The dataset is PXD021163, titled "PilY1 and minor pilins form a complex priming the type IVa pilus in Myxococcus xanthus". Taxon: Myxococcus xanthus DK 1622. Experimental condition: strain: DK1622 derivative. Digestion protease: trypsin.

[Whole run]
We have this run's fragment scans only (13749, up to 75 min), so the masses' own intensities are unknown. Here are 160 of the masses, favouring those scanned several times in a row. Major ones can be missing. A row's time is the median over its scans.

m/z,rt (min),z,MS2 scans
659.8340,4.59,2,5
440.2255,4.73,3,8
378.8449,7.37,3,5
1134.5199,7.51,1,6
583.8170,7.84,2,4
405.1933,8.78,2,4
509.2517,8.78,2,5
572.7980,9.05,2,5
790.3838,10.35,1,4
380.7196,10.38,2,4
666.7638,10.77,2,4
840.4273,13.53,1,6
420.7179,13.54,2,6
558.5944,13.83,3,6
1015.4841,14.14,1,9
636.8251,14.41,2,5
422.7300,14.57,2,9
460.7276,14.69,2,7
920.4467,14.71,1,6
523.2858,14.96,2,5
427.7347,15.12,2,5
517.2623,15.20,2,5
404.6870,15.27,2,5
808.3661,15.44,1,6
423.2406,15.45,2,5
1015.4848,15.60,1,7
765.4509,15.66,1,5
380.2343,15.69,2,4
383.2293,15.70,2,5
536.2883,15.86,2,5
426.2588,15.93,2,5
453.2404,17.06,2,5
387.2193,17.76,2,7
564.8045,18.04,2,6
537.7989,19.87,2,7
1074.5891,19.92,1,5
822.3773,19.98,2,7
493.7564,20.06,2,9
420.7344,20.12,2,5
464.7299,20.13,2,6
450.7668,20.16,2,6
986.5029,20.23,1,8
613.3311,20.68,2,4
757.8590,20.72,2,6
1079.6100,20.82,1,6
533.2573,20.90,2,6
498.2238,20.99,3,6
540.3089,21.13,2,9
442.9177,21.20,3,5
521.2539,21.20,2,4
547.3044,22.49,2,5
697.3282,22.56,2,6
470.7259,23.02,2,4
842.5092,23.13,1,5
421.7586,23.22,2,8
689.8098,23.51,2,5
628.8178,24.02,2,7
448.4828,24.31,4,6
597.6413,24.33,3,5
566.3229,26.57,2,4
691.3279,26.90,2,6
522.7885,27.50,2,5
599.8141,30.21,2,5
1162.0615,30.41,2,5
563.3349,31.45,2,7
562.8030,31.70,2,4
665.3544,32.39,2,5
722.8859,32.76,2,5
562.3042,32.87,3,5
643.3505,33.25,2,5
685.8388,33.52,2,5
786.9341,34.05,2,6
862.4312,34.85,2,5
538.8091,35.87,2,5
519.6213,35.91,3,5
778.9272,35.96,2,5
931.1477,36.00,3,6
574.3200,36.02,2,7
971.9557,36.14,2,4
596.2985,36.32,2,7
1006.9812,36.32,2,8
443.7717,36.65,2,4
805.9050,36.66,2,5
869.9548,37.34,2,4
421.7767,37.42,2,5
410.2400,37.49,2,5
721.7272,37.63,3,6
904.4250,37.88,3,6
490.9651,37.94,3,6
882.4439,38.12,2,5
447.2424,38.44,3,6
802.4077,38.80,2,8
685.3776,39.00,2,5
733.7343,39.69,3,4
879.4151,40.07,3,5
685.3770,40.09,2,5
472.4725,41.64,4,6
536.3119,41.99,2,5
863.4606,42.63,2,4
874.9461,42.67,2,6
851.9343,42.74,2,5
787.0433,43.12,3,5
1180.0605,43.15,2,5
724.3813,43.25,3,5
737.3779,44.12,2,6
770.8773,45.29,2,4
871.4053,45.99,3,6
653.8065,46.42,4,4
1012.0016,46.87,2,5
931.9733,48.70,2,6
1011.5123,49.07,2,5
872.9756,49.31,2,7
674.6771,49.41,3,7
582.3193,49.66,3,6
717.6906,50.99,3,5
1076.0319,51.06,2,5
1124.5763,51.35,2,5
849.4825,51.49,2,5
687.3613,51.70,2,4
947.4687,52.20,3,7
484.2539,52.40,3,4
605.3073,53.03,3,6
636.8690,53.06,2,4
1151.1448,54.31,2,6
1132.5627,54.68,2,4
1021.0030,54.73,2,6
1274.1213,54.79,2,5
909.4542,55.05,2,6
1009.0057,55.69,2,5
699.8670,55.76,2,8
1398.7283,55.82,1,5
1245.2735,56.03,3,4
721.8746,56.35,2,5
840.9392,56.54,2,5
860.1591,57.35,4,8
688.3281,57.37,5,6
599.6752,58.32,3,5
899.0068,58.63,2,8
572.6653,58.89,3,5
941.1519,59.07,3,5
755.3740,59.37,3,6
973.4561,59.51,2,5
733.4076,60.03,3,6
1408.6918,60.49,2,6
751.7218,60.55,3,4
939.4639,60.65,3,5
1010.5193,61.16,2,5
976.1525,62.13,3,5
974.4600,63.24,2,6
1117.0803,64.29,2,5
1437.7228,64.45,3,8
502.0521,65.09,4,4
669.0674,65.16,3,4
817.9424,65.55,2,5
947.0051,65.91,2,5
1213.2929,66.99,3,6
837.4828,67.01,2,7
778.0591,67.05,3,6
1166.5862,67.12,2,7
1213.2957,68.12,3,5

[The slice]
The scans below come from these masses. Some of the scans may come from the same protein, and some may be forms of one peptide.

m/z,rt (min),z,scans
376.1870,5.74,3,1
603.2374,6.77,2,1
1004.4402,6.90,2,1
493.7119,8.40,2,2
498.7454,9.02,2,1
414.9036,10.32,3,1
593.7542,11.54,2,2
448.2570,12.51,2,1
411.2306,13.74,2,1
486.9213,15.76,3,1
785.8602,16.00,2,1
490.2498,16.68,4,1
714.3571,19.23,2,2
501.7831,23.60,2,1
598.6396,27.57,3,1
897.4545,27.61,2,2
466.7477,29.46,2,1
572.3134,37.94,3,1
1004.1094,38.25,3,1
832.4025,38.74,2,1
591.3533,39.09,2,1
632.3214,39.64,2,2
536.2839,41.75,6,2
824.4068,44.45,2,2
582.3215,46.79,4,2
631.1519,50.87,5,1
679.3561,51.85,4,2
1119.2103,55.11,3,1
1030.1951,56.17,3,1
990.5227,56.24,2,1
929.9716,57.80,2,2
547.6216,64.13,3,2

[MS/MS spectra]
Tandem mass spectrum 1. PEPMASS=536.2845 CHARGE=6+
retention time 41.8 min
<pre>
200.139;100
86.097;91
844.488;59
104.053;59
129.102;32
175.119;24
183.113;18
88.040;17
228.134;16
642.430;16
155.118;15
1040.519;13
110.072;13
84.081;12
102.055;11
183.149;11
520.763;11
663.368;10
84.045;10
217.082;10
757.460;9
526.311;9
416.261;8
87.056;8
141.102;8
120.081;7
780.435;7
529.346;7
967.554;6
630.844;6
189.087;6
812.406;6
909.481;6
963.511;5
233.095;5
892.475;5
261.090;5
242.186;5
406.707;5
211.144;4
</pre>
Best match: MENRPLALDMPLSELKNPSIATQHTLHR [very likely]
Peak annotations: 86.097 (immonium L/I), 104.053 (immonium M), 175.119 (y1), 88.040 (immonium D), 1040.519 (b9), 110.072 (immonium H), 84.081 (immonium K-NH3), 102.055 (immonium E), 520.763 (b9(2+)), 663.368 (y5), 84.045 (immonium E-H2O), 526.311 (y4), 87.056 (immonium N), 630.844 (y11(2+)), 812.406 (b7), 963.511 (y8), 233.095 (a2), 892.475 (y7), 261.090 (b2), 406.707 (b7(2+))
Likely co-fragmented peptide: NISDLLLQR (2+), giving 228.134 (b2), 416.261 (y3), 529.346 (y4), 642.430 (y5), 757.460 (y6), 844.488 (y7)

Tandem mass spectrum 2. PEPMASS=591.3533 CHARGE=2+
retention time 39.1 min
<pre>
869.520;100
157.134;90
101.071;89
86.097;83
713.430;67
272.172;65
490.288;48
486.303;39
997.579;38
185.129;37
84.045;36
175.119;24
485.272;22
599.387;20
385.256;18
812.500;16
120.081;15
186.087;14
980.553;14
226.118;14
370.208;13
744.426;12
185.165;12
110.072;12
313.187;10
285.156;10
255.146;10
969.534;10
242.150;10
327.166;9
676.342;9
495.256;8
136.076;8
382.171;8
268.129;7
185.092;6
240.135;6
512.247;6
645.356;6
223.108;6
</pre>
Best match: ALQGVNLTIPR [near certain]
Peak annotations: 869.520 (y8), 157.134 (a2), 101.071 (immonium Q), 86.097 (immonium L/I), 713.430 (y6), 272.172 (y2), 490.288 (y9-H2O(2+)), 486.303 (y4), 997.579 (y9), 185.129 (b2), 84.045 (immonium Q-NH3), 175.119 (y1), 599.387 (y5), 385.256 (y3), 812.500 (y7), 186.087 (QG internal), 980.553 (y9-NH3), 370.208 (b4), 313.187 (b3), 285.156 (QGV internal), 255.146 (y2-NH3), 242.150 (LQ internal)

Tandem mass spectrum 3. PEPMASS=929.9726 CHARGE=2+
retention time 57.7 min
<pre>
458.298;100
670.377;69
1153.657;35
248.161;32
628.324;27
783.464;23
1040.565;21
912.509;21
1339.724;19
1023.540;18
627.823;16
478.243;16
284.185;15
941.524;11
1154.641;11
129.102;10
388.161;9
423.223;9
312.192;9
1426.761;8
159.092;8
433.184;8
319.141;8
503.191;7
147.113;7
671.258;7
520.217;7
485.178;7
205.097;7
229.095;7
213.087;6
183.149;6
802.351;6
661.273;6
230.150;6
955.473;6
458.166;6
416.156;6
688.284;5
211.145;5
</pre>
Best match: FGNNSWLQELPDPITK [near certain]
Peak annotations: 458.298 (y4), 670.377 (y6), 1153.657 (y10), 248.161 (y2), 783.464 (y7), 1040.565 (y9), 912.509 (y8), 1339.724 (y11), 1023.540 (y9-NH3), 129.102 (y1-H2O), 388.161 (NSW internal), 423.223 (LPDP internal), 312.192 (PIT internal), 1426.761 (y12), 159.092 (immonium W), 433.184 (b4), 319.141 (b3), 503.191 (b5-NH3), 147.113 (y1), 520.217 (b5), 205.097 (b2), 229.095 (NN internal), 213.087 (PD internal), 183.149 (LP-CO internal), 802.351 (b7-NH3), 230.150 (y2-H2O), 416.156 (b4-NH3), 688.284 (b6-H2O), 211.145 (LP internal)

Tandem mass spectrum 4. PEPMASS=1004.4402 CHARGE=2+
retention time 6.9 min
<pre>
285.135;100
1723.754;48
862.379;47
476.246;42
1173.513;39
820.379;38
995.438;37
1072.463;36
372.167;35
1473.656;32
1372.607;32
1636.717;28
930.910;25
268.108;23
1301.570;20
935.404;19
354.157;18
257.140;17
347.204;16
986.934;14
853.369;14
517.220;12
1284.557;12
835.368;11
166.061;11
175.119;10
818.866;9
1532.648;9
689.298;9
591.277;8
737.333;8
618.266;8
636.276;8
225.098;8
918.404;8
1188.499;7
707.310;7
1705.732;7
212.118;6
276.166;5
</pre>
Best match: FHSYTAQTHDTQDEATR [near certain]
Peak annotations: 285.135 (b2), 1723.754 (y15), 862.379 (y15(2+)), 476.246 (y4), 1173.513 (y10), 820.379 (y7), 995.438 (precursor-H2O(2+)), 1072.463 (y9), 372.167 (b3), 1473.656 (y13), 1372.607 (y12), 1636.717 (y14), 930.910 (y16(2+)), 1301.570 (y11), 935.404 (y8), 354.157 (b3-H2O), 257.140 (a2), 347.204 (y3), 853.369 (y15-H2O(2+)), 517.220 (b4-H2O), 1284.557 (y11-NH3), 835.368 (b7), 175.119 (y1), 818.866 (y14(2+)), 1532.648 (b13), 689.298 (b6-H2O), 591.277 (y5), 737.333 (y13(2+)), 618.266 (b5-H2O), 636.276 (b5), 225.098 (HS internal), 918.404 (b8-H2O), 1188.499 (b10), 707.310 (b6), 1705.732 (y15-H2O), 276.166 (y2)

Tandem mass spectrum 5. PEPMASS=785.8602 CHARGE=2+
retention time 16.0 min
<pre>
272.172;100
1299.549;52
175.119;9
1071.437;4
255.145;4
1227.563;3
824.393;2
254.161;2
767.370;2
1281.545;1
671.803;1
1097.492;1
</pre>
Best match: IDRYFEGSESDPR [very likely]
Peak annotations: 272.172 (y2), 1299.549 (b11), 175.119 (y1), 255.145 (y2-NH3), 824.393 (b6), 254.161 (y2-H2O), 1281.545 (b11-H2O), 671.803 (y11(2+)), 1097.492 (b9)

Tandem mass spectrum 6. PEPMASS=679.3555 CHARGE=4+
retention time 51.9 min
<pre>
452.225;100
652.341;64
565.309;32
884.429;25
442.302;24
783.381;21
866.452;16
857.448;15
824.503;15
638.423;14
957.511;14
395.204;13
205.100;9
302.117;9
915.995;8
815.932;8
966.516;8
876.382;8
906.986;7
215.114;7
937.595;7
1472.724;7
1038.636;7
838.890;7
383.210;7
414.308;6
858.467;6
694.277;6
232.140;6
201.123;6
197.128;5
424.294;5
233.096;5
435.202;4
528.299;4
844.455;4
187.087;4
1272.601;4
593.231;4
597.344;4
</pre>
Best match: KLTVPVWITPGHADDTVTMSLGYGR [near certain]
Peak annotations: 452.225 (y4), 652.341 (y6), 565.309 (y5), 884.429 (y8), 442.302 (b4), 783.381 (y7), 866.452 (b16(2+)), 857.448 (b16-H2O(2+)), 824.503 (b7), 638.423 (b6), 957.511 (b18-H2O(2+)), 395.204 (y3), 205.100 (TM-CO internal), 915.995 (b17(2+)), 815.932 (b15(2+)), 966.516 (b18(2+)), 906.986 (b17-H2O(2+)), 215.114 (y2-NH3), 937.595 (b8), 1038.636 (b9), 838.890 (y16(2+)), 383.210 (PVW internal), 414.308 (a4), 232.140 (y2), 201.123 (TV internal), 197.128 (VP internal), 424.294 (b4-H2O), 233.096 (TM internal), 435.202 (y4-NH3), 593.231 (PGHADD internal)

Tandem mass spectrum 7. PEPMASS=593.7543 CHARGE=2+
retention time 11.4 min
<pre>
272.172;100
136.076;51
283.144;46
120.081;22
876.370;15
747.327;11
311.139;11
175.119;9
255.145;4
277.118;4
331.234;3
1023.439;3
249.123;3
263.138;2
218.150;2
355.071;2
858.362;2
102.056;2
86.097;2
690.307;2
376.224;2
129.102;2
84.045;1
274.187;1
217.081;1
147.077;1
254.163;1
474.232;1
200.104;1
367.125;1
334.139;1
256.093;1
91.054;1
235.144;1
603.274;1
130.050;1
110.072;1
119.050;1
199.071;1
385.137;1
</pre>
Best match: YFEGSESDPR [near certain]
Peak annotations: 272.172 (y2), 136.076 (immonium Y), 283.144 (a2), 120.081 (immonium F), 876.370 (y8), 747.327 (y7), 311.139 (b2), 175.119 (y1), 255.145 (y2-NH3), 277.118 (FE internal), 1023.439 (y9), 249.123 (FE-CO internal), 858.362 (y8-H2O), 102.056 (immonium E), 690.307 (y6), 84.045 (immonium E-H2O), 217.081 (SE internal), 254.163 (y2-H2O), 474.232 (y4), 334.139 (FEG internal), 603.274 (y5), 199.071 (SE-H2O internal)

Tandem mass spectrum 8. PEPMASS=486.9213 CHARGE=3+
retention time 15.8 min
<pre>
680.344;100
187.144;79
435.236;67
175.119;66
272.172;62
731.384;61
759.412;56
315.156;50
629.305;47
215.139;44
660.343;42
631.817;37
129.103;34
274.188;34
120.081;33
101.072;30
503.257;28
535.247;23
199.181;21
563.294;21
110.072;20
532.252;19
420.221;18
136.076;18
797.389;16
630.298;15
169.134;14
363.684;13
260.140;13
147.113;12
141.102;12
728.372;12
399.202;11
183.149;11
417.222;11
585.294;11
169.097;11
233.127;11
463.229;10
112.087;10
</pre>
Best match: VPYRPDPAQPYR [near certain]
Peak annotations: 680.344 (y11(2+)), 435.236 (y3), 175.119 (y1), 731.384 (y6), 629.305 (PYRPD internal), 631.817 (y10(2+)), 101.072 (immonium Q), 563.294 (y4), 532.252 (YRPD internal), 136.076 (immonium Y), 169.134 (a2), 728.372 (b6), 417.222 (y3-H2O), 463.229 (y8-H2O(2+)), 112.087 (immonium R-NH3)

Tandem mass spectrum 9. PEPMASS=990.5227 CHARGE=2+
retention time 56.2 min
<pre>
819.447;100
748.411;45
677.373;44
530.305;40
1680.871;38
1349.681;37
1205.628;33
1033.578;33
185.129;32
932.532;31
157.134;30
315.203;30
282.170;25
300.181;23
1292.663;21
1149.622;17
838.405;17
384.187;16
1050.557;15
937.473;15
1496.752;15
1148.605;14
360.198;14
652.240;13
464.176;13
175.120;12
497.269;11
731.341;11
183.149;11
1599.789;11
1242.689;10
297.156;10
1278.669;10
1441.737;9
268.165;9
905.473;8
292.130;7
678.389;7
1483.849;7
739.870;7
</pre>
Best match: GIPLGTYEVLVVQSGYER [very likely]
Peak annotations: 1149.622 (y10), 838.405 (y7), 1050.557 (y9), 937.473 (y8), 175.120 (y1), 1599.789 (y14), 1278.669 (y11), 1441.737 (y12), 268.165 (b3), 905.473 (y16(2+))

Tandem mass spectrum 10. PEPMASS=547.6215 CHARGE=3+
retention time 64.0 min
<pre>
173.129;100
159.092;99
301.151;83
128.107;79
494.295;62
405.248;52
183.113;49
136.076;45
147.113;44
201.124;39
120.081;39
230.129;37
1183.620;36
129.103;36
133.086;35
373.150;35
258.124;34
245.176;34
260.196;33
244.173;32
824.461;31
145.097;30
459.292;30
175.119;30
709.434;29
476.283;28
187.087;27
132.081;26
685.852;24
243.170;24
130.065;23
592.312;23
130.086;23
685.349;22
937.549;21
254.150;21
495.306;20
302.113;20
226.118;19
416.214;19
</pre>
Best match: VTAWDMLDHLAQLK [near certain]
Peak annotations: 173.129 (a2), 159.092 (immonium W), 183.113 (b2-H2O), 147.113 (y1), 201.124 (b2), 230.129 (AW-CO internal), 1183.620 (y10), 129.103 (y1-H2O), 373.150 (AWD internal), 258.124 (AW internal), 260.196 (y2), 824.461 (y7), 459.292 (y4), 709.434 (y6), 685.852 (y11(2+) isotope), 243.170 (y2-NH3), 592.312 (y10(2+)), 130.086 (y1-NH3), 685.349 (y11(2+)), 937.549 (y8), 254.150 (b3-H2O), 302.113 (WD internal)

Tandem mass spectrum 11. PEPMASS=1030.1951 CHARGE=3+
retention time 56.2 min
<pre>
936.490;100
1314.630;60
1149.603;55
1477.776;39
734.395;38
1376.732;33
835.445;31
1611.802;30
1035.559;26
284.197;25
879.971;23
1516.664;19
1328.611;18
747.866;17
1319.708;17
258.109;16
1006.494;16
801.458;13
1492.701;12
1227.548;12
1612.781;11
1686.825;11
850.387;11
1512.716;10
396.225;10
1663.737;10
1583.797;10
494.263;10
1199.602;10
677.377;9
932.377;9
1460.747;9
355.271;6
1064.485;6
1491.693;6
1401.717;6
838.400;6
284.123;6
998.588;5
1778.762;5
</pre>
Best match: LGLVFDRPADDDPTVTGGLNVTTGFNQLR [near certain]
Peak annotations: 936.490 (y8), 1314.630 (b12), 1149.603 (y10), 1477.776 (y14), 734.395 (y6), 1376.732 (y13), 835.445 (y7), 1611.802 (b15), 1035.559 (y9), 284.197 (b3), 747.866 (b14-H2O(2+)), 1319.708 (y12), 801.458 (b7), 1199.602 (b11), 677.377 (y5), 1460.747 (y14-NH3), 284.123 (PAD internal)

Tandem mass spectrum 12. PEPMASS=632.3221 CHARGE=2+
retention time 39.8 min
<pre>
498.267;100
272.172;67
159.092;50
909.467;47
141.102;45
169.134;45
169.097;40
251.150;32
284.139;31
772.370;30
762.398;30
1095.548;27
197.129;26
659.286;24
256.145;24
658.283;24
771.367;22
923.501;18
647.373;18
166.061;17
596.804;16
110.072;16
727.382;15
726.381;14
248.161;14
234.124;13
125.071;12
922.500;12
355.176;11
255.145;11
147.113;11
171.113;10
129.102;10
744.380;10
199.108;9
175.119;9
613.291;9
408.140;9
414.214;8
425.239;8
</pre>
Best match: APWFDGGATLTK [near certain]
Peak annotations: 159.092 (immonium W), 909.467 (y9), 141.102 (a2), 169.097 (b2), 762.398 (y8), 1095.548 (y10), 647.373 (y7), 596.804 (y11(2+)), 248.161 (y2), 355.176 (b3), 147.113 (y1), 129.102 (y1-H2O)
Likely co-fragmented peptide: IHYEDIPTPVLDPEPR (3+), giving 175.119 (y1), 251.150 (b2), 272.172 (y2), 414.214 (b3), 498.267 (y4), 613.291 (y5), 658.283 (b5), 726.381 (y6), 771.367 (b6), 922.500 (y8)

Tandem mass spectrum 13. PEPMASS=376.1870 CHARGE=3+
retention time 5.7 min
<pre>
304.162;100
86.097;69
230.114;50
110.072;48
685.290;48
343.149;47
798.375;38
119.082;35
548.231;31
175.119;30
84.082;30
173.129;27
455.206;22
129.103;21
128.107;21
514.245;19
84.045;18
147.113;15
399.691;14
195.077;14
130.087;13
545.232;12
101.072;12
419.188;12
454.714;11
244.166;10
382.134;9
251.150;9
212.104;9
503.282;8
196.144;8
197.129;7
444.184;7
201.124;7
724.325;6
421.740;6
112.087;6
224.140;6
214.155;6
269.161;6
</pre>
Best match: VTQLHEDER [near certain]
Peak annotations: 304.162 (y2), 86.097 (immonium L/I), 230.114 (TQ internal), 110.072 (immonium H), 685.290 (y5), 343.149 (y5(2+)), 798.375 (y6), 548.231 (y4), 175.119 (y1), 173.129 (a2), 455.206 (y7-NH3(2+)), 514.245 (y8(2+)), 84.045 (immonium E-H2O), 399.691 (y6(2+)), 101.072 (immonium Q), 419.188 (y3), 454.714 (y7-H2O(2+)), 382.134 (HED internal), 251.150 (LH internal), 212.104 (TQ-H2O internal), 201.124 (b2), 112.087 (immonium R-NH3)

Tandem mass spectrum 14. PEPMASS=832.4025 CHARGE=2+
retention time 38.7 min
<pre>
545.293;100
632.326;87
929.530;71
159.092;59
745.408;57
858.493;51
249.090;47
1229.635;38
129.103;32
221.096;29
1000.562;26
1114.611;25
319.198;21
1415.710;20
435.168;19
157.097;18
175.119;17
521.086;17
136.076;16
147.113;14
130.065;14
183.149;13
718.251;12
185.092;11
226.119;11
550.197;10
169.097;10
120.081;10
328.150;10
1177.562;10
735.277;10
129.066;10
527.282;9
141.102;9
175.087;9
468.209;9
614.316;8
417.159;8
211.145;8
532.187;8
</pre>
Best match: M(+15.99)TWDNAALLSPETAK [near certain]
Peak annotations: 545.293 (y5), 632.326 (y6), 929.530 (y9), 159.092 (immonium W), 745.408 (y7), 858.493 (y8), 249.090 (b2), 1229.635 (y12), 129.103 (y1-H2O), 221.096 (a2), 1000.562 (y10), 1114.611 (y11), 319.198 (y3), 1415.710 (y13), 435.168 (b3), 147.113 (y1), 718.251 (b6-NH3), 185.092 (b2-CH4SO), 550.197 (b4), 328.150 (PET internal), 735.277 (b6), 527.282 (y5-H2O), 614.316 (y6-H2O), 417.159 (b3-H2O), 532.187 (b4-H2O)

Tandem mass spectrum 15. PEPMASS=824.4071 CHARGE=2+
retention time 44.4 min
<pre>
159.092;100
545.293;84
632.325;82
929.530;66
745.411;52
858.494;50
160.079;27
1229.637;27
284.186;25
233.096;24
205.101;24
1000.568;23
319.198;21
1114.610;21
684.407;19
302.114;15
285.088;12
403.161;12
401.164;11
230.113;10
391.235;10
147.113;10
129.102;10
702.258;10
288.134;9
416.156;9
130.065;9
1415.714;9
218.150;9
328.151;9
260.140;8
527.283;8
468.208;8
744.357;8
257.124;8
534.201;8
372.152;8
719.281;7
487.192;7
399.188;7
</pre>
Against scan 14, this peptide measures about 15.99 Da lighter. The peaks in common include that scan's y6, y7, y8, y9, y10, y11, y12 and y13. Moved by the same mass: scan 14's b2 to 233.096, b4 to 534.201, b6 to 719.281.
Best match: MTWDNAALLSPETAK [near certain]
Peak annotations: 159.092 (immonium W), 545.293 (y5), 632.325 (y6), 929.530 (y9), 745.411 (y7), 858.494 (y8), 1229.637 (y12), 233.096 (b2), 205.101 (a2), 1000.568 (y10), 319.198 (y3), 1114.610 (y11), 302.114 (WD internal), 403.161 (TWD internal), 401.164 (b3-H2O), 147.113 (y1), 129.102 (y1-H2O), 702.258 (b6-NH3), 288.134 (TW internal), 416.156 (WDN internal), 1415.714 (y13), 218.150 (y2), 328.151 (PET internal), 260.140 (TW-CO internal), 527.283 (y5-H2O), 257.124 (NAA internal), 534.201 (b4), 372.152 (DNAA internal), 719.281 (b6), 487.192 (WDNA internal), 399.188 (PETA internal)

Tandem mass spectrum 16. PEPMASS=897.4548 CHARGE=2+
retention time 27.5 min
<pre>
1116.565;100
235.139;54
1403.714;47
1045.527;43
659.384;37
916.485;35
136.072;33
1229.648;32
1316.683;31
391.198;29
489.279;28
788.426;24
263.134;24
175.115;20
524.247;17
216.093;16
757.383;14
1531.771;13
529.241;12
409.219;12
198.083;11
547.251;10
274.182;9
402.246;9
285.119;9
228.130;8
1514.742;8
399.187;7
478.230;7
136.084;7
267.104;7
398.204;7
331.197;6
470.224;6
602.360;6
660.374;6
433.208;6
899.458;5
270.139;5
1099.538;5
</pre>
Best match: YVQSSIAEQEGLSQVR [near certain]
Peak annotations: 1116.565 (y10), 1403.714 (y13), 1045.527 (y9), 659.384 (y6), 916.485 (y8), 1229.648 (y11), 1316.683 (y12), 391.198 (b3), 489.279 (y4), 788.426 (y7), 757.383 (y14-H2O(2+)), 1531.771 (y14), 547.251 (b5-H2O), 402.246 (y3), 1514.742 (y14-NH3), 478.230 (b4), 602.360 (y5), 899.458 (y8-NH3), 1099.538 (y10-NH3)

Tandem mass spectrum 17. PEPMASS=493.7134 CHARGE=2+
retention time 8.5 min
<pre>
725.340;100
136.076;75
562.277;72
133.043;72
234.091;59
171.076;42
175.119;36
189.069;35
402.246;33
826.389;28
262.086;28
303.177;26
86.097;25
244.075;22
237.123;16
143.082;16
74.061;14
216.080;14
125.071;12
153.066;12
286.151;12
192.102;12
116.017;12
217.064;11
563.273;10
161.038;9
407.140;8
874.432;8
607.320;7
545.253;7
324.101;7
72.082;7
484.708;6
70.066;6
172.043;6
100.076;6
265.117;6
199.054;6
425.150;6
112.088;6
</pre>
Best match: C(+57.02)TYC(+57.02)VQR [near certain]
Peak annotations: 725.340 (y5), 136.076 (immonium Y), 562.277 (y4), 133.043 (a1), 234.091 (a2), 175.119 (y1), 402.246 (y3), 826.389 (y6), 262.086 (b2), 303.177 (y2), 244.075 (b2-H2O), 237.123 (TY-CO internal), 74.061 (immonium T), 286.151 (y2-NH3), 407.140 (b3-H2O), 545.253 (y4-NH3), 324.101 (YC(+57.02) internal), 72.082 (immonium V), 484.708 (precursor-H2O(2+)), 265.117 (TY internal), 425.150 (b3), 112.088 (immonium R-NH3)

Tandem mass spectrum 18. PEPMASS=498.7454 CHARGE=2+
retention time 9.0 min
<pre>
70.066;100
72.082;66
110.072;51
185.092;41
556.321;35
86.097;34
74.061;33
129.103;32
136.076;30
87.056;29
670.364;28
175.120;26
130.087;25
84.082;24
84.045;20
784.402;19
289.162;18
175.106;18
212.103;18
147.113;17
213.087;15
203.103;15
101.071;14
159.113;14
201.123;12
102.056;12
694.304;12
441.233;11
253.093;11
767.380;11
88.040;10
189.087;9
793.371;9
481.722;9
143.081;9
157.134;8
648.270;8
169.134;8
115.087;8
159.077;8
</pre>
Best match: DPNNGPLNR [near certain]
Peak annotations: 70.066 (immonium P), 185.092 (a2), 556.321 (y5), 86.097 (immonium L/I), 87.056 (immonium N), 670.364 (y6), 175.120 (y1), 784.402 (y7), 289.162 (y2), 213.087 (b2), 441.233 (y8(2+)), 767.380 (y7-NH3), 88.040 (a1)

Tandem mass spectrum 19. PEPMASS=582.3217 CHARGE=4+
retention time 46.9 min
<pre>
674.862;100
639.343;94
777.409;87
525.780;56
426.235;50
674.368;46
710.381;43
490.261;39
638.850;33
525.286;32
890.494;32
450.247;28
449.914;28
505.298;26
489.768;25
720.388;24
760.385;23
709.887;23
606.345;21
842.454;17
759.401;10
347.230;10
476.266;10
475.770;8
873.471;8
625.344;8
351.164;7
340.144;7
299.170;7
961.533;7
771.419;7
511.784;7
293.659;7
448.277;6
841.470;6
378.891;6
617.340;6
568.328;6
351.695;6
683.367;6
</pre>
Best match: QPAAVHALAHAINAALGNTGTTVK [very likely]
Peak annotations: 674.862 (b14-NH3(2+)), 639.343 (b13-NH3(2+)), 777.409 (y8), 525.780 (b11-NH3(2+)), 674.368 (b14-H2O(2+)), 710.381 (b15-NH3(2+)), 490.261 (b10-NH3(2+)), 638.850 (b13-H2O(2+)), 525.286 (b11-H2O(2+)), 890.494 (y9), 505.298 (y5), 489.768 (b10-H2O(2+)), 720.388 (y7), 760.385 (y8-NH3), 709.887 (b15-H2O(2+)), 606.345 (y6), 842.454 (b9-NH3), 759.401 (y8-H2O), 347.230 (y3), 873.471 (y9-NH3), 351.164 (b4-NH3), 299.170 (AIN internal), 961.533 (y10), 771.419 (b8-NH3), 293.659 (b6-H2O(2+)), 448.277 (y4), 841.470 (b9-H2O), 351.695 (y7-H2O(2+)), 683.367 (b14(2+))

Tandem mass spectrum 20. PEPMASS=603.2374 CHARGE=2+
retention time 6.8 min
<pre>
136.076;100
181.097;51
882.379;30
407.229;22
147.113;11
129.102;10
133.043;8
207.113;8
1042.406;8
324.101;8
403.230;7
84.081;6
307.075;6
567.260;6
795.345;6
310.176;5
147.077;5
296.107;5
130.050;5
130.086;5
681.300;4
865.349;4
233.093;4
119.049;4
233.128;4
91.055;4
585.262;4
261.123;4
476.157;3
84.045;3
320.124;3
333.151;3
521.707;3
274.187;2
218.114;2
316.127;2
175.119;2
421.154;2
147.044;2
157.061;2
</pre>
Best match: YC(+57.02)SNNC(+57.02)PYK [near certain]
Peak annotations: 136.076 (immonium Y), 882.379 (y7), 407.229 (y3), 147.113 (y1), 129.102 (y1-H2O), 133.043 (immonium C(cam)), 1042.406 (y8), 324.101 (b2), 84.081 (immonium K-NH3), 567.260 (y4), 795.345 (y6), 310.176 (y2), 296.107 (a2), 130.086 (y1-NH3), 681.300 (y5), 865.349 (y7-NH3), 233.128 (PY-CO internal), 261.123 (PY internal), 476.157 (C(+57.02)SNN internal), 521.707 (y8(2+)), 316.127 (SNN internal), 421.154 (C(+57.02)PY internal)

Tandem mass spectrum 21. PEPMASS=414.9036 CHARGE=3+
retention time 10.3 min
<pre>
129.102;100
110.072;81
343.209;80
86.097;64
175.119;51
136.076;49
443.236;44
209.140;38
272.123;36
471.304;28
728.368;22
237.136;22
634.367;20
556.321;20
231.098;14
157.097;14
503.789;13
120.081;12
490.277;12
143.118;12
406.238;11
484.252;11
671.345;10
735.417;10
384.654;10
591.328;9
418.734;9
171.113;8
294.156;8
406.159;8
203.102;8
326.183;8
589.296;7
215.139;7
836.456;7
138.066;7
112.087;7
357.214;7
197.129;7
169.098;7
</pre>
Best match: HVGLTTYKPAR [near certain]
Peak annotations: 129.102 (VG-CO internal), 110.072 (immonium H), 343.209 (y3), 86.097 (immonium L/I), 175.119 (y1), 136.076 (immonium Y), 209.140 (a2), 471.304 (y4), 237.136 (b2), 634.367 (y5), 157.097 (VG internal), 503.789 (y9(2+)), 490.277 (b5-H2O), 143.118 (GL-CO internal), 735.417 (y6), 591.328 (b6-H2O), 418.734 (y7(2+)), 171.113 (GL internal), 294.156 (b3), 203.102 (TT internal), 326.183 (y3-NH3), 215.139 (LT internal), 836.456 (y7), 112.087 (immonium R-NH3), 197.129 (LT-H2O internal), 169.098 (PA internal)

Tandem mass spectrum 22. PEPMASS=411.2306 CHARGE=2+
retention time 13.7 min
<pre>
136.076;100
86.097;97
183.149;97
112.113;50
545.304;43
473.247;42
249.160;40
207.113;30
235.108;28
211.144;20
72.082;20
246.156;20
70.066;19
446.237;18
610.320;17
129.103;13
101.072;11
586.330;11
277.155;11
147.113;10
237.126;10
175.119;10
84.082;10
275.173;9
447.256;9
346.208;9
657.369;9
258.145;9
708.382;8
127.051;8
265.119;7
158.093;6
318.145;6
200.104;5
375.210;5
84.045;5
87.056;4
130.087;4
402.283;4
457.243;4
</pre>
Best match: LYVAEAR [very likely]
Peak annotations: 136.076 (immonium Y), 86.097 (immonium L/I), 545.304 (y5), 249.160 (a2), 72.082 (immonium V), 246.156 (y2), 446.237 (y4), 277.155 (b2), 175.119 (y1), 447.256 (b4), 158.093 (y1-NH3), 84.045 (immonium E-H2O)

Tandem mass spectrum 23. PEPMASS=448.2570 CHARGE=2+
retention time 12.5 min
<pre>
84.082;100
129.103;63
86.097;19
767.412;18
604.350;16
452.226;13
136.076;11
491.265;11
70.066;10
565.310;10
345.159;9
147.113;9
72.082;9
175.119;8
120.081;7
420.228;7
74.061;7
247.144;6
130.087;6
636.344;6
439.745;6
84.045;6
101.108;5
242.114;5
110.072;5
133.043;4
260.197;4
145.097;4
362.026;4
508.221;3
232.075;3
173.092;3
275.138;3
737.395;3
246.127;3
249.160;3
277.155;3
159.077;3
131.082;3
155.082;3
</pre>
Best match: KYLAC(+57.02)IK [near certain]
Peak annotations: 84.082 (immonium K-NH3), 129.103 (y1-H2O), 86.097 (immonium L/I), 767.412 (y6), 604.350 (y5), 136.076 (immonium Y), 491.265 (y4), 345.159 (LAC(+57.02) internal), 147.113 (y1), 420.228 (y3), 130.087 (y1-NH3), 439.745 (precursor-NH3(2+)), 101.108 (a1), 133.043 (immonium C(cam)), 260.197 (y2), 508.221 (YLAC(+57.02) internal), 275.138 (b2-NH3)

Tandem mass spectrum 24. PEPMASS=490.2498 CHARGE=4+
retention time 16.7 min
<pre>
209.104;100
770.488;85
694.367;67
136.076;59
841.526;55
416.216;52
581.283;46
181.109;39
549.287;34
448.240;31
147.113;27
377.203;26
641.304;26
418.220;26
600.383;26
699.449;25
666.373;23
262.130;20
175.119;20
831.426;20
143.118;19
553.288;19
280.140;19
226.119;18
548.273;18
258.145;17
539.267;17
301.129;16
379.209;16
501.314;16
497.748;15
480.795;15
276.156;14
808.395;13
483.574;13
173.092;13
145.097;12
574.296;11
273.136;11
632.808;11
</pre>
Best match: RFNYLHYTADKTATEK [near certain]
Peak annotations: 694.367 (b5), 136.076 (immonium Y), 416.216 (b6(2+)), 581.283 (b4), 549.287 (y5), 448.240 (y4), 147.113 (y1), 377.203 (y3), 641.304 (b10(2+)), 418.220 (b3), 666.373 (a5), 831.426 (b6), 553.288 (a4), 548.273 (b8(2+)), 258.145 (y2-H2O), 539.267 (b8-H2O(2+)), 301.129 (HY internal), 497.748 (b7(2+)), 276.156 (y2), 173.092 (TA internal), 145.097 (TA-CO internal), 273.136 (HY-CO internal), 632.808 (y11(2+))

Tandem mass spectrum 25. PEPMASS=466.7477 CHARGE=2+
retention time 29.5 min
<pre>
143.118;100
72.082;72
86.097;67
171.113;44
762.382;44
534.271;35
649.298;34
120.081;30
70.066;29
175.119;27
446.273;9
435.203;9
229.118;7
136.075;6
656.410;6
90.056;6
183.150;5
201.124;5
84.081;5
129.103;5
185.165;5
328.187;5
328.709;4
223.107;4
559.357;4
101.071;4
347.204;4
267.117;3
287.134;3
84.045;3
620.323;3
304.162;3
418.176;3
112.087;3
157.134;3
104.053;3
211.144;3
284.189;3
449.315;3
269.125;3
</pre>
Best match: AVLDVMER [near certain]
Peak annotations: 143.118 (a2), 72.082 (immonium V), 86.097 (immonium L/I), 171.113 (b2), 762.382 (y6), 534.271 (y4), 649.298 (y5), 175.119 (y1), 435.203 (y3), 229.118 (LD internal), 201.124 (LD-CO internal), 328.187 (VLD internal), 287.134 (y2-NH3), 84.045 (immonium E-H2O), 304.162 (y2), 418.176 (y3-NH3), 112.087 (immonium R-NH3), 104.053 (immonium M)

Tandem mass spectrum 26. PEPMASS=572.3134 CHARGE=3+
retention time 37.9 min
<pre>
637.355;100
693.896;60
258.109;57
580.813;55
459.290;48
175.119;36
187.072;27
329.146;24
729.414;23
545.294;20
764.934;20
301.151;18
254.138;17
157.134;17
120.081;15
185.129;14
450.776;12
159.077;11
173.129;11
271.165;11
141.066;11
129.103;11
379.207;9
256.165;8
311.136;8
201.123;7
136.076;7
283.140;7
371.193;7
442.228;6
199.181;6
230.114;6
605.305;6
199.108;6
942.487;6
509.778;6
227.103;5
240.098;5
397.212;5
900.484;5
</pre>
Best match: ADAAILAATGVRPEGFR [near certain]
Peak annotations: 637.355 (y12(2+)), 693.896 (y13(2+)), 258.109 (b3), 580.813 (y11(2+)), 175.119 (y1), 187.072 (b2), 329.146 (b4), 729.414 (y14(2+)), 545.294 (y10(2+)), 764.934 (y15(2+)), 301.151 (a4), 157.134 (AI-CO internal), 120.081 (immonium F), 185.129 (AI internal), 159.077 (a2), 379.207 (y3), 256.165 (AAI internal), 311.136 (b4-H2O), 371.193 (DAAI internal), 442.228 (b5), 230.114 (a3), 605.305 (y5), 199.108 (PE-CO internal), 509.778 (y9(2+)), 227.103 (PE internal), 240.098 (b3-H2O)

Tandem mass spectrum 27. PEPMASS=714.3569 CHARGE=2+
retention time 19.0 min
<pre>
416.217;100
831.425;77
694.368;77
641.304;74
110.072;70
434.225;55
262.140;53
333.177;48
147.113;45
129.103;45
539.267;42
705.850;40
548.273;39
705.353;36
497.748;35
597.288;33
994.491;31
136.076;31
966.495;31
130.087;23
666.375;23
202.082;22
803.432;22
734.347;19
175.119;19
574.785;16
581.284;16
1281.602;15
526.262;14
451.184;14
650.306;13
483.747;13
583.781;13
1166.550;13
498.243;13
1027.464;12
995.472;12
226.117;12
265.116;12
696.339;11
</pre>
Compared with scan 24, this peptide measures about 530.27 Da lighter. Shared peaks include that scan's b4, b5, b6, b6(2+), b7(2+), b8(2+), b10(2+) and y1.
Best match: RFNYLHYTADK [near certain]
Peak annotations: 416.217 (b6(2+)), 831.425 (b6), 694.368 (b5), 641.304 (b10(2+)), 110.072 (immonium H), 434.225 (y4), 262.140 (y2), 333.177 (y3), 147.113 (y1), 129.103 (y1-H2O), 539.267 (b8-H2O(2+)), 705.850 (precursor-NH3(2+)), 548.273 (b8(2+)), 705.353 (precursor-H2O(2+)), 497.748 (b7(2+)), 597.288 (y5), 994.491 (b7), 136.076 (immonium Y), 966.495 (a7), 130.087 (y1-NH3), 666.375 (a5), 803.432 (a6), 734.347 (y6), 574.785 (b9-H2O(2+)), 581.284 (b4), 1281.602 (b10), 451.184 (YTAD internal), 265.116 (YT internal)

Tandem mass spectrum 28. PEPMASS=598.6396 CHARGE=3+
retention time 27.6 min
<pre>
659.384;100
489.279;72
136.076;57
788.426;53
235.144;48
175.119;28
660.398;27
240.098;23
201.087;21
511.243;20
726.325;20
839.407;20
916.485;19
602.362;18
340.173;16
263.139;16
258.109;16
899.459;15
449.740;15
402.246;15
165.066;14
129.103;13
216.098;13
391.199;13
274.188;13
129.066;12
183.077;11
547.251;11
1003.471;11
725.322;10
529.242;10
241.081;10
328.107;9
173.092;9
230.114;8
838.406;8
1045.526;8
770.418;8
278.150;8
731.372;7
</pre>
The same neutral mass as scan 16, at another charge and at about the same time. The peaks in common include scan 16's b3, y3, y4, y5, y6, y7, y8 and y9.
Best match: YVQSSIAEQEGLSQVR [near certain]
Peak annotations: 659.384 (y6), 489.279 (y4), 136.076 (immonium Y), 788.426 (y7), 235.144 (a2), 175.119 (y1), 240.098 (EQ-H2O internal), 201.087 (AE internal), 916.485 (y8), 602.362 (y5), 263.139 (b2), 258.109 (EQ internal), 899.459 (y8-NH3), 449.740 (y8-H2O(2+)), 402.246 (y3), 216.098 (QS internal), 391.199 (b3), 274.188 (y2), 183.077 (AE-H2O internal), 547.251 (b5-H2O), 173.092 (AE-CO internal), 230.114 (EQ-CO internal), 1045.526 (y9), 770.418 (y7-H2O), 731.372 (b7-H2O)

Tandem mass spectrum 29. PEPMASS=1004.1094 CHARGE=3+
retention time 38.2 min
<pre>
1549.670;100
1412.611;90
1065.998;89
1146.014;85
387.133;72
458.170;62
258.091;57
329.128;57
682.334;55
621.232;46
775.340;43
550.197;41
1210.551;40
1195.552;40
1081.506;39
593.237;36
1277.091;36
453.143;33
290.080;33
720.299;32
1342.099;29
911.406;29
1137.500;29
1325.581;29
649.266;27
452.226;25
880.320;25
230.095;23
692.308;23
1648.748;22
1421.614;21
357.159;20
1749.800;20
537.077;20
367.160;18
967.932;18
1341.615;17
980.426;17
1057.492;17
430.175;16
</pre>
Best match: APC(+57.02)EYVC(+57.02)PVNATVHSDEGLNDMVYNR [near certain]
Peak annotations: 1549.670 (y13), 1412.611 (y12), 1065.998 (y19(2+)), 1146.014 (y20(2+)), 387.133 (PC(+57.02)E internal), 458.170 (b4), 258.091 (PC(+57.02) internal), 329.128 (b3), 682.334 (y5), 621.232 (b5), 775.340 (y13(2+)), 550.197 (PC(+57.02)EY internal), 1210.551 (y10), 1195.552 (y21(2+)), 1081.506 (y9), 593.237 (a5), 1277.091 (y22(2+)), 453.143 (C(+57.02)EY internal), 290.080 (C(+57.02)E internal), 720.299 (b6), 911.406 (y7), 1137.500 (y20-NH3(2+)), 1325.581 (y11), 649.266 (PC(+57.02)EYV internal), 452.226 (y3), 230.095 (PC(+57.02)-CO internal), 692.308 (a6), 1648.748 (y14), 1421.614 (y24(2+)), 357.159 (VC(+57.02)P internal), 1749.800 (y15), 967.932 (y17(2+)), 1341.615 (y23(2+)), 980.426 (y25(3+)), 1057.492 (y19-NH3(2+)), 430.175 (a4)

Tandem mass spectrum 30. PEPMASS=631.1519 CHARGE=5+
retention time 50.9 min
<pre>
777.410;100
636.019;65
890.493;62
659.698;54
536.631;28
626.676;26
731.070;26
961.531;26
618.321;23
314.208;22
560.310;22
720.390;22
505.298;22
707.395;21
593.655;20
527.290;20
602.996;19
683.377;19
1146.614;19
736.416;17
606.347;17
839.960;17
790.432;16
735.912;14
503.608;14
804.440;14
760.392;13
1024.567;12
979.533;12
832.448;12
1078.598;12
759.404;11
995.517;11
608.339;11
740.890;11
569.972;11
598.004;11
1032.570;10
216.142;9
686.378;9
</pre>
Compared with scan 19, the neutral mass is about 825.47 Da heavier. Shared peaks include scan 19's y5, y6, y7, y8, y9 and y10.
Best match: TLVVAGERQPAAVHALAHAINAALGNTGTTVK [very likely]
Peak annotations: 777.410 (y8), 890.493 (y9), 731.070 (b22(3+)), 961.531 (y10), 314.208 (b3), 720.390 (y7), 505.298 (y5), 707.395 (b21(3+)), 1146.614 (y12), 606.347 (y6), 759.404 (y8-H2O), 1032.570 (y11)

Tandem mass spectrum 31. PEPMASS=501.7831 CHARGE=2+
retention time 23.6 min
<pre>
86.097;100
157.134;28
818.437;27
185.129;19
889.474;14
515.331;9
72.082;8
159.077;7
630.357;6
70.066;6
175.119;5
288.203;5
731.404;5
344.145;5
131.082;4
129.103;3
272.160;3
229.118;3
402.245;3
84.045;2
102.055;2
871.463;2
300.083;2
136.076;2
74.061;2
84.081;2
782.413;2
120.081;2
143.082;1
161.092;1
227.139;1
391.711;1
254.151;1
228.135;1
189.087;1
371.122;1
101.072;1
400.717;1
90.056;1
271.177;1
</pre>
Best match: IASTDLNLR [near certain]
Peak annotations: 86.097 (immonium L/I), 157.134 (a2), 818.437 (y7), 185.129 (b2), 889.474 (y8), 515.331 (y4), 159.077 (AS internal), 630.357 (y5), 175.119 (y1), 288.203 (y2), 731.404 (y6), 131.082 (AS-CO internal), 272.160 (b3), 229.118 (DL internal), 402.245 (y3), 871.463 (y8-H2O), 74.061 (immonium T), 161.092 (ST-CO internal), 254.151 (b3-H2O), 228.135 (LN internal), 189.087 (ST internal), 400.717 (y7-H2O(2+)), 271.177 (y2-NH3)

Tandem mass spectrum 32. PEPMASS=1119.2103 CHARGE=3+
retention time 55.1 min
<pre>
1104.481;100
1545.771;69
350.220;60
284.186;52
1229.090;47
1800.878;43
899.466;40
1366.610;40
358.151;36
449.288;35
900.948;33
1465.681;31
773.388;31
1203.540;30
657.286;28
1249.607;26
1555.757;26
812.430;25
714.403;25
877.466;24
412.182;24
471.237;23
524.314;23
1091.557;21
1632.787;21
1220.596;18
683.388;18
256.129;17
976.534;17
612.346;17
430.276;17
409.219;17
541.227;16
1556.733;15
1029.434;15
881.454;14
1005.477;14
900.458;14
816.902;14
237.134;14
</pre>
Best match: LVHVYAESPPEGFEPASPDLEDVYFHALAR [near certain]
Peak annotations: 1545.771 (y13), 350.220 (b3), 1229.090 (y22(2+)), 1800.878 (y16), 899.466 (b8), 449.288 (b4), 900.948 (y16(2+)), 773.388 (y13(2+)), 657.286 (PPEGFE internal), 1555.757 (b14), 812.430 (b7), 714.403 (y6), 877.466 (y7), 471.237 (HVYA internal), 1091.557 (y9), 1632.787 (y14), 1220.596 (y10), 683.388 (b6), 256.129 (PAS internal), 976.534 (y8), 612.346 (b5), 430.276 (y4), 881.454 (b8-H2O), 816.902 (y14(2+)), 237.134 (VH internal)

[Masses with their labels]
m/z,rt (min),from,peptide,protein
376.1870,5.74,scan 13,VTQLHEDER,"Molybdopterin oxidoreductase, iron-sulfur binding subunit (Q1CZF9)"
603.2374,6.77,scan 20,YC(+57.02)SNNC(+57.02)PYK,"Molybdopterin oxidoreductase, iron-sulfur binding subunit (Q1CZF9)"
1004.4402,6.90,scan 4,FHSYTAQTHDTQDEATR,"Molybdopterin oxidoreductase, iron-sulfur binding subunit (Q1CZF9)"
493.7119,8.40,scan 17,C(+57.02)TYC(+57.02)VQR,"Molybdopterin oxidoreductase, iron-sulfur binding subunit (Q1CZF9)"
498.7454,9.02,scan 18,DPNNGPLNR,"Molybdopterin oxidoreductase, iron-sulfur binding subunit (Q1CZF9)"
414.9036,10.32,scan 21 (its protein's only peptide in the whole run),HVGLTTYKPAR,YtxH domain-containing protein (Q1D5Y3) (rests on one peptide)
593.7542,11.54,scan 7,YFEGSESDPR,"Molybdopterin oxidoreductase, iron-sulfur binding subunit (Q1CZF9)"
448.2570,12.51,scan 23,KYLAC(+57.02)IK,Lipoprotein (Q1D1D6)
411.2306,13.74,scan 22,LYVAEAR,"Molybdopterin oxidoreductase, iron-sulfur binding subunit (Q1CZF9)"
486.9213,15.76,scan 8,VPYRPDPAQPYR,Polysaccharide deacetylase domain protein (Q1DAZ0)
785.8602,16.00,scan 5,IDRYFEGSESDPR,"Molybdopterin oxidoreductase, iron-sulfur binding subunit (Q1CZF9)"
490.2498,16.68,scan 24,RFNYLHYTADKTATEK,"Molybdopterin oxidoreductase, iron-sulfur binding subunit (Q1CZF9)"
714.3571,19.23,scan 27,RFNYLHYTADK,"Molybdopterin oxidoreductase, iron-sulfur binding subunit (Q1CZF9)"
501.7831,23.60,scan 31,IASTDLNLR,TonB family protein (Q1DE06)
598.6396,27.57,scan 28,YVQSSIAEQEGLSQVR,"Molybdopterin oxidoreductase, iron-sulfur binding subunit (Q1CZF9)"
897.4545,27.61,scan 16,YVQSSIAEQEGLSQVR,"Molybdopterin oxidoreductase, iron-sulfur binding subunit (Q1CZF9)"
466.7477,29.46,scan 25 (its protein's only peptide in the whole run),AVLDVMER,Uncharacterized protein (Q1DCM7) (rests on one peptide)
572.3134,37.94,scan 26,ADAAILAATGVRPEGFR,Polysaccharide deacetylase domain protein (Q1DAZ0)
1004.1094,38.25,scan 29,APC(+57.02)EYVC(+57.02)PVNATVHSDEGLNDMVYNR,"Molybdopterin oxidoreductase, iron-sulfur binding subunit (Q1CZF9)"
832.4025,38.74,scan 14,M(+15.99)TWDNAALLSPETAK,"Molybdopterin oxidoreductase, iron-sulfur binding subunit (Q1CZF9)"
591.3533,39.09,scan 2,ALQGVNLTIPR,Multidrug ABC transporter ATP-binding protein (A0A1P8VQ76)
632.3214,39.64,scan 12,APWFDGGATLTK,"Molybdopterin oxidoreductase, iron-sulfur binding subunit (Q1CZF9)"
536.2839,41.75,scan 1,MENRPLALDMPLSELKNPSIATQHTLHR,"Molybdopterin oxidoreductase, iron-sulfur binding subunit (Q1CZF9)"
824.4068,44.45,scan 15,MTWDNAALLSPETAK,"Molybdopterin oxidoreductase, iron-sulfur binding subunit (Q1CZF9)"
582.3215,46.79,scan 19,QPAAVHALAHAINAALGNTGTTVK,"Molybdopterin oxidoreductase, iron-sulfur binding subunit (Q1CZF9)"
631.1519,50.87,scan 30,TLVVAGERQPAAVHALAHAINAALGNTGTTVK,"Molybdopterin oxidoreductase, iron-sulfur binding subunit (Q1CZF9)"
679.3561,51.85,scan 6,KLTVPVWITPGHADDTVTMSLGYGR,"Molybdopterin oxidoreductase, iron-sulfur binding subunit (Q1CZF9)"
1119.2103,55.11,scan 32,LVHVYAESPPEGFEPASPDLEDVYFHALAR,Multidrug ABC transporter ATP-binding protein (A0A1P8VQ76)
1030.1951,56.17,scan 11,LGLVFDRPADDDPTVTGGLNVTTGFNQLR,TonB family protein (Q1DE06)
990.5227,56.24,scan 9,GIPLGTYEVLVVQSGYER,TonB family protein (Q1DE06)
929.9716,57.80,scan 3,FGNNSWLQELPDPITK,"Molybdopterin oxidoreductase, iron-sulfur binding subunit (Q1CZF9)"
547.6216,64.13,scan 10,VTAWDMLDHLAQLK,Multidrug ABC transporter ATP-binding protein (A0A1P8VQ76)

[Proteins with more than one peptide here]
- Scans 1, 3, 4, 5, 6, 7, 12, 13, 14, 15, 16, 17, 18, 19, 20, 22, 24, 27, 28, 29 and 30: 19 peptides of Molybdopterin oxidoreductase, iron-sulfur binding subunit (MXAN_6079, Q1CZF9). These scans cover residues 253-269, 315-330, 400-447, 641-671, 689-713, 736-747, 763-790, 864-876, 890-915, 921-929, 932-947, 965-971 and 1016-1024 of its 1064 residues.
- Scans 2, 10 and 32: 3 peptides of Multidrug ABC transporter ATP-binding protein (A0A1P8VQ76). These scans cover residues 38-48, 110-123 and 279-308 of its 313 residues.
- Scans 8 and 26: 2 peptides of Polysaccharide deacetylase domain protein (MXAN_1945, Q1DAZ0). These scans cover residues 109-125 and 189-200 of its 312 residues.
- Scans 9, 11 and 31: 3 peptides of TonB family protein (MXAN_0856, Q1DE06). These scans cover residues 184-201, 436-464 and 498-506 of its 871 residues.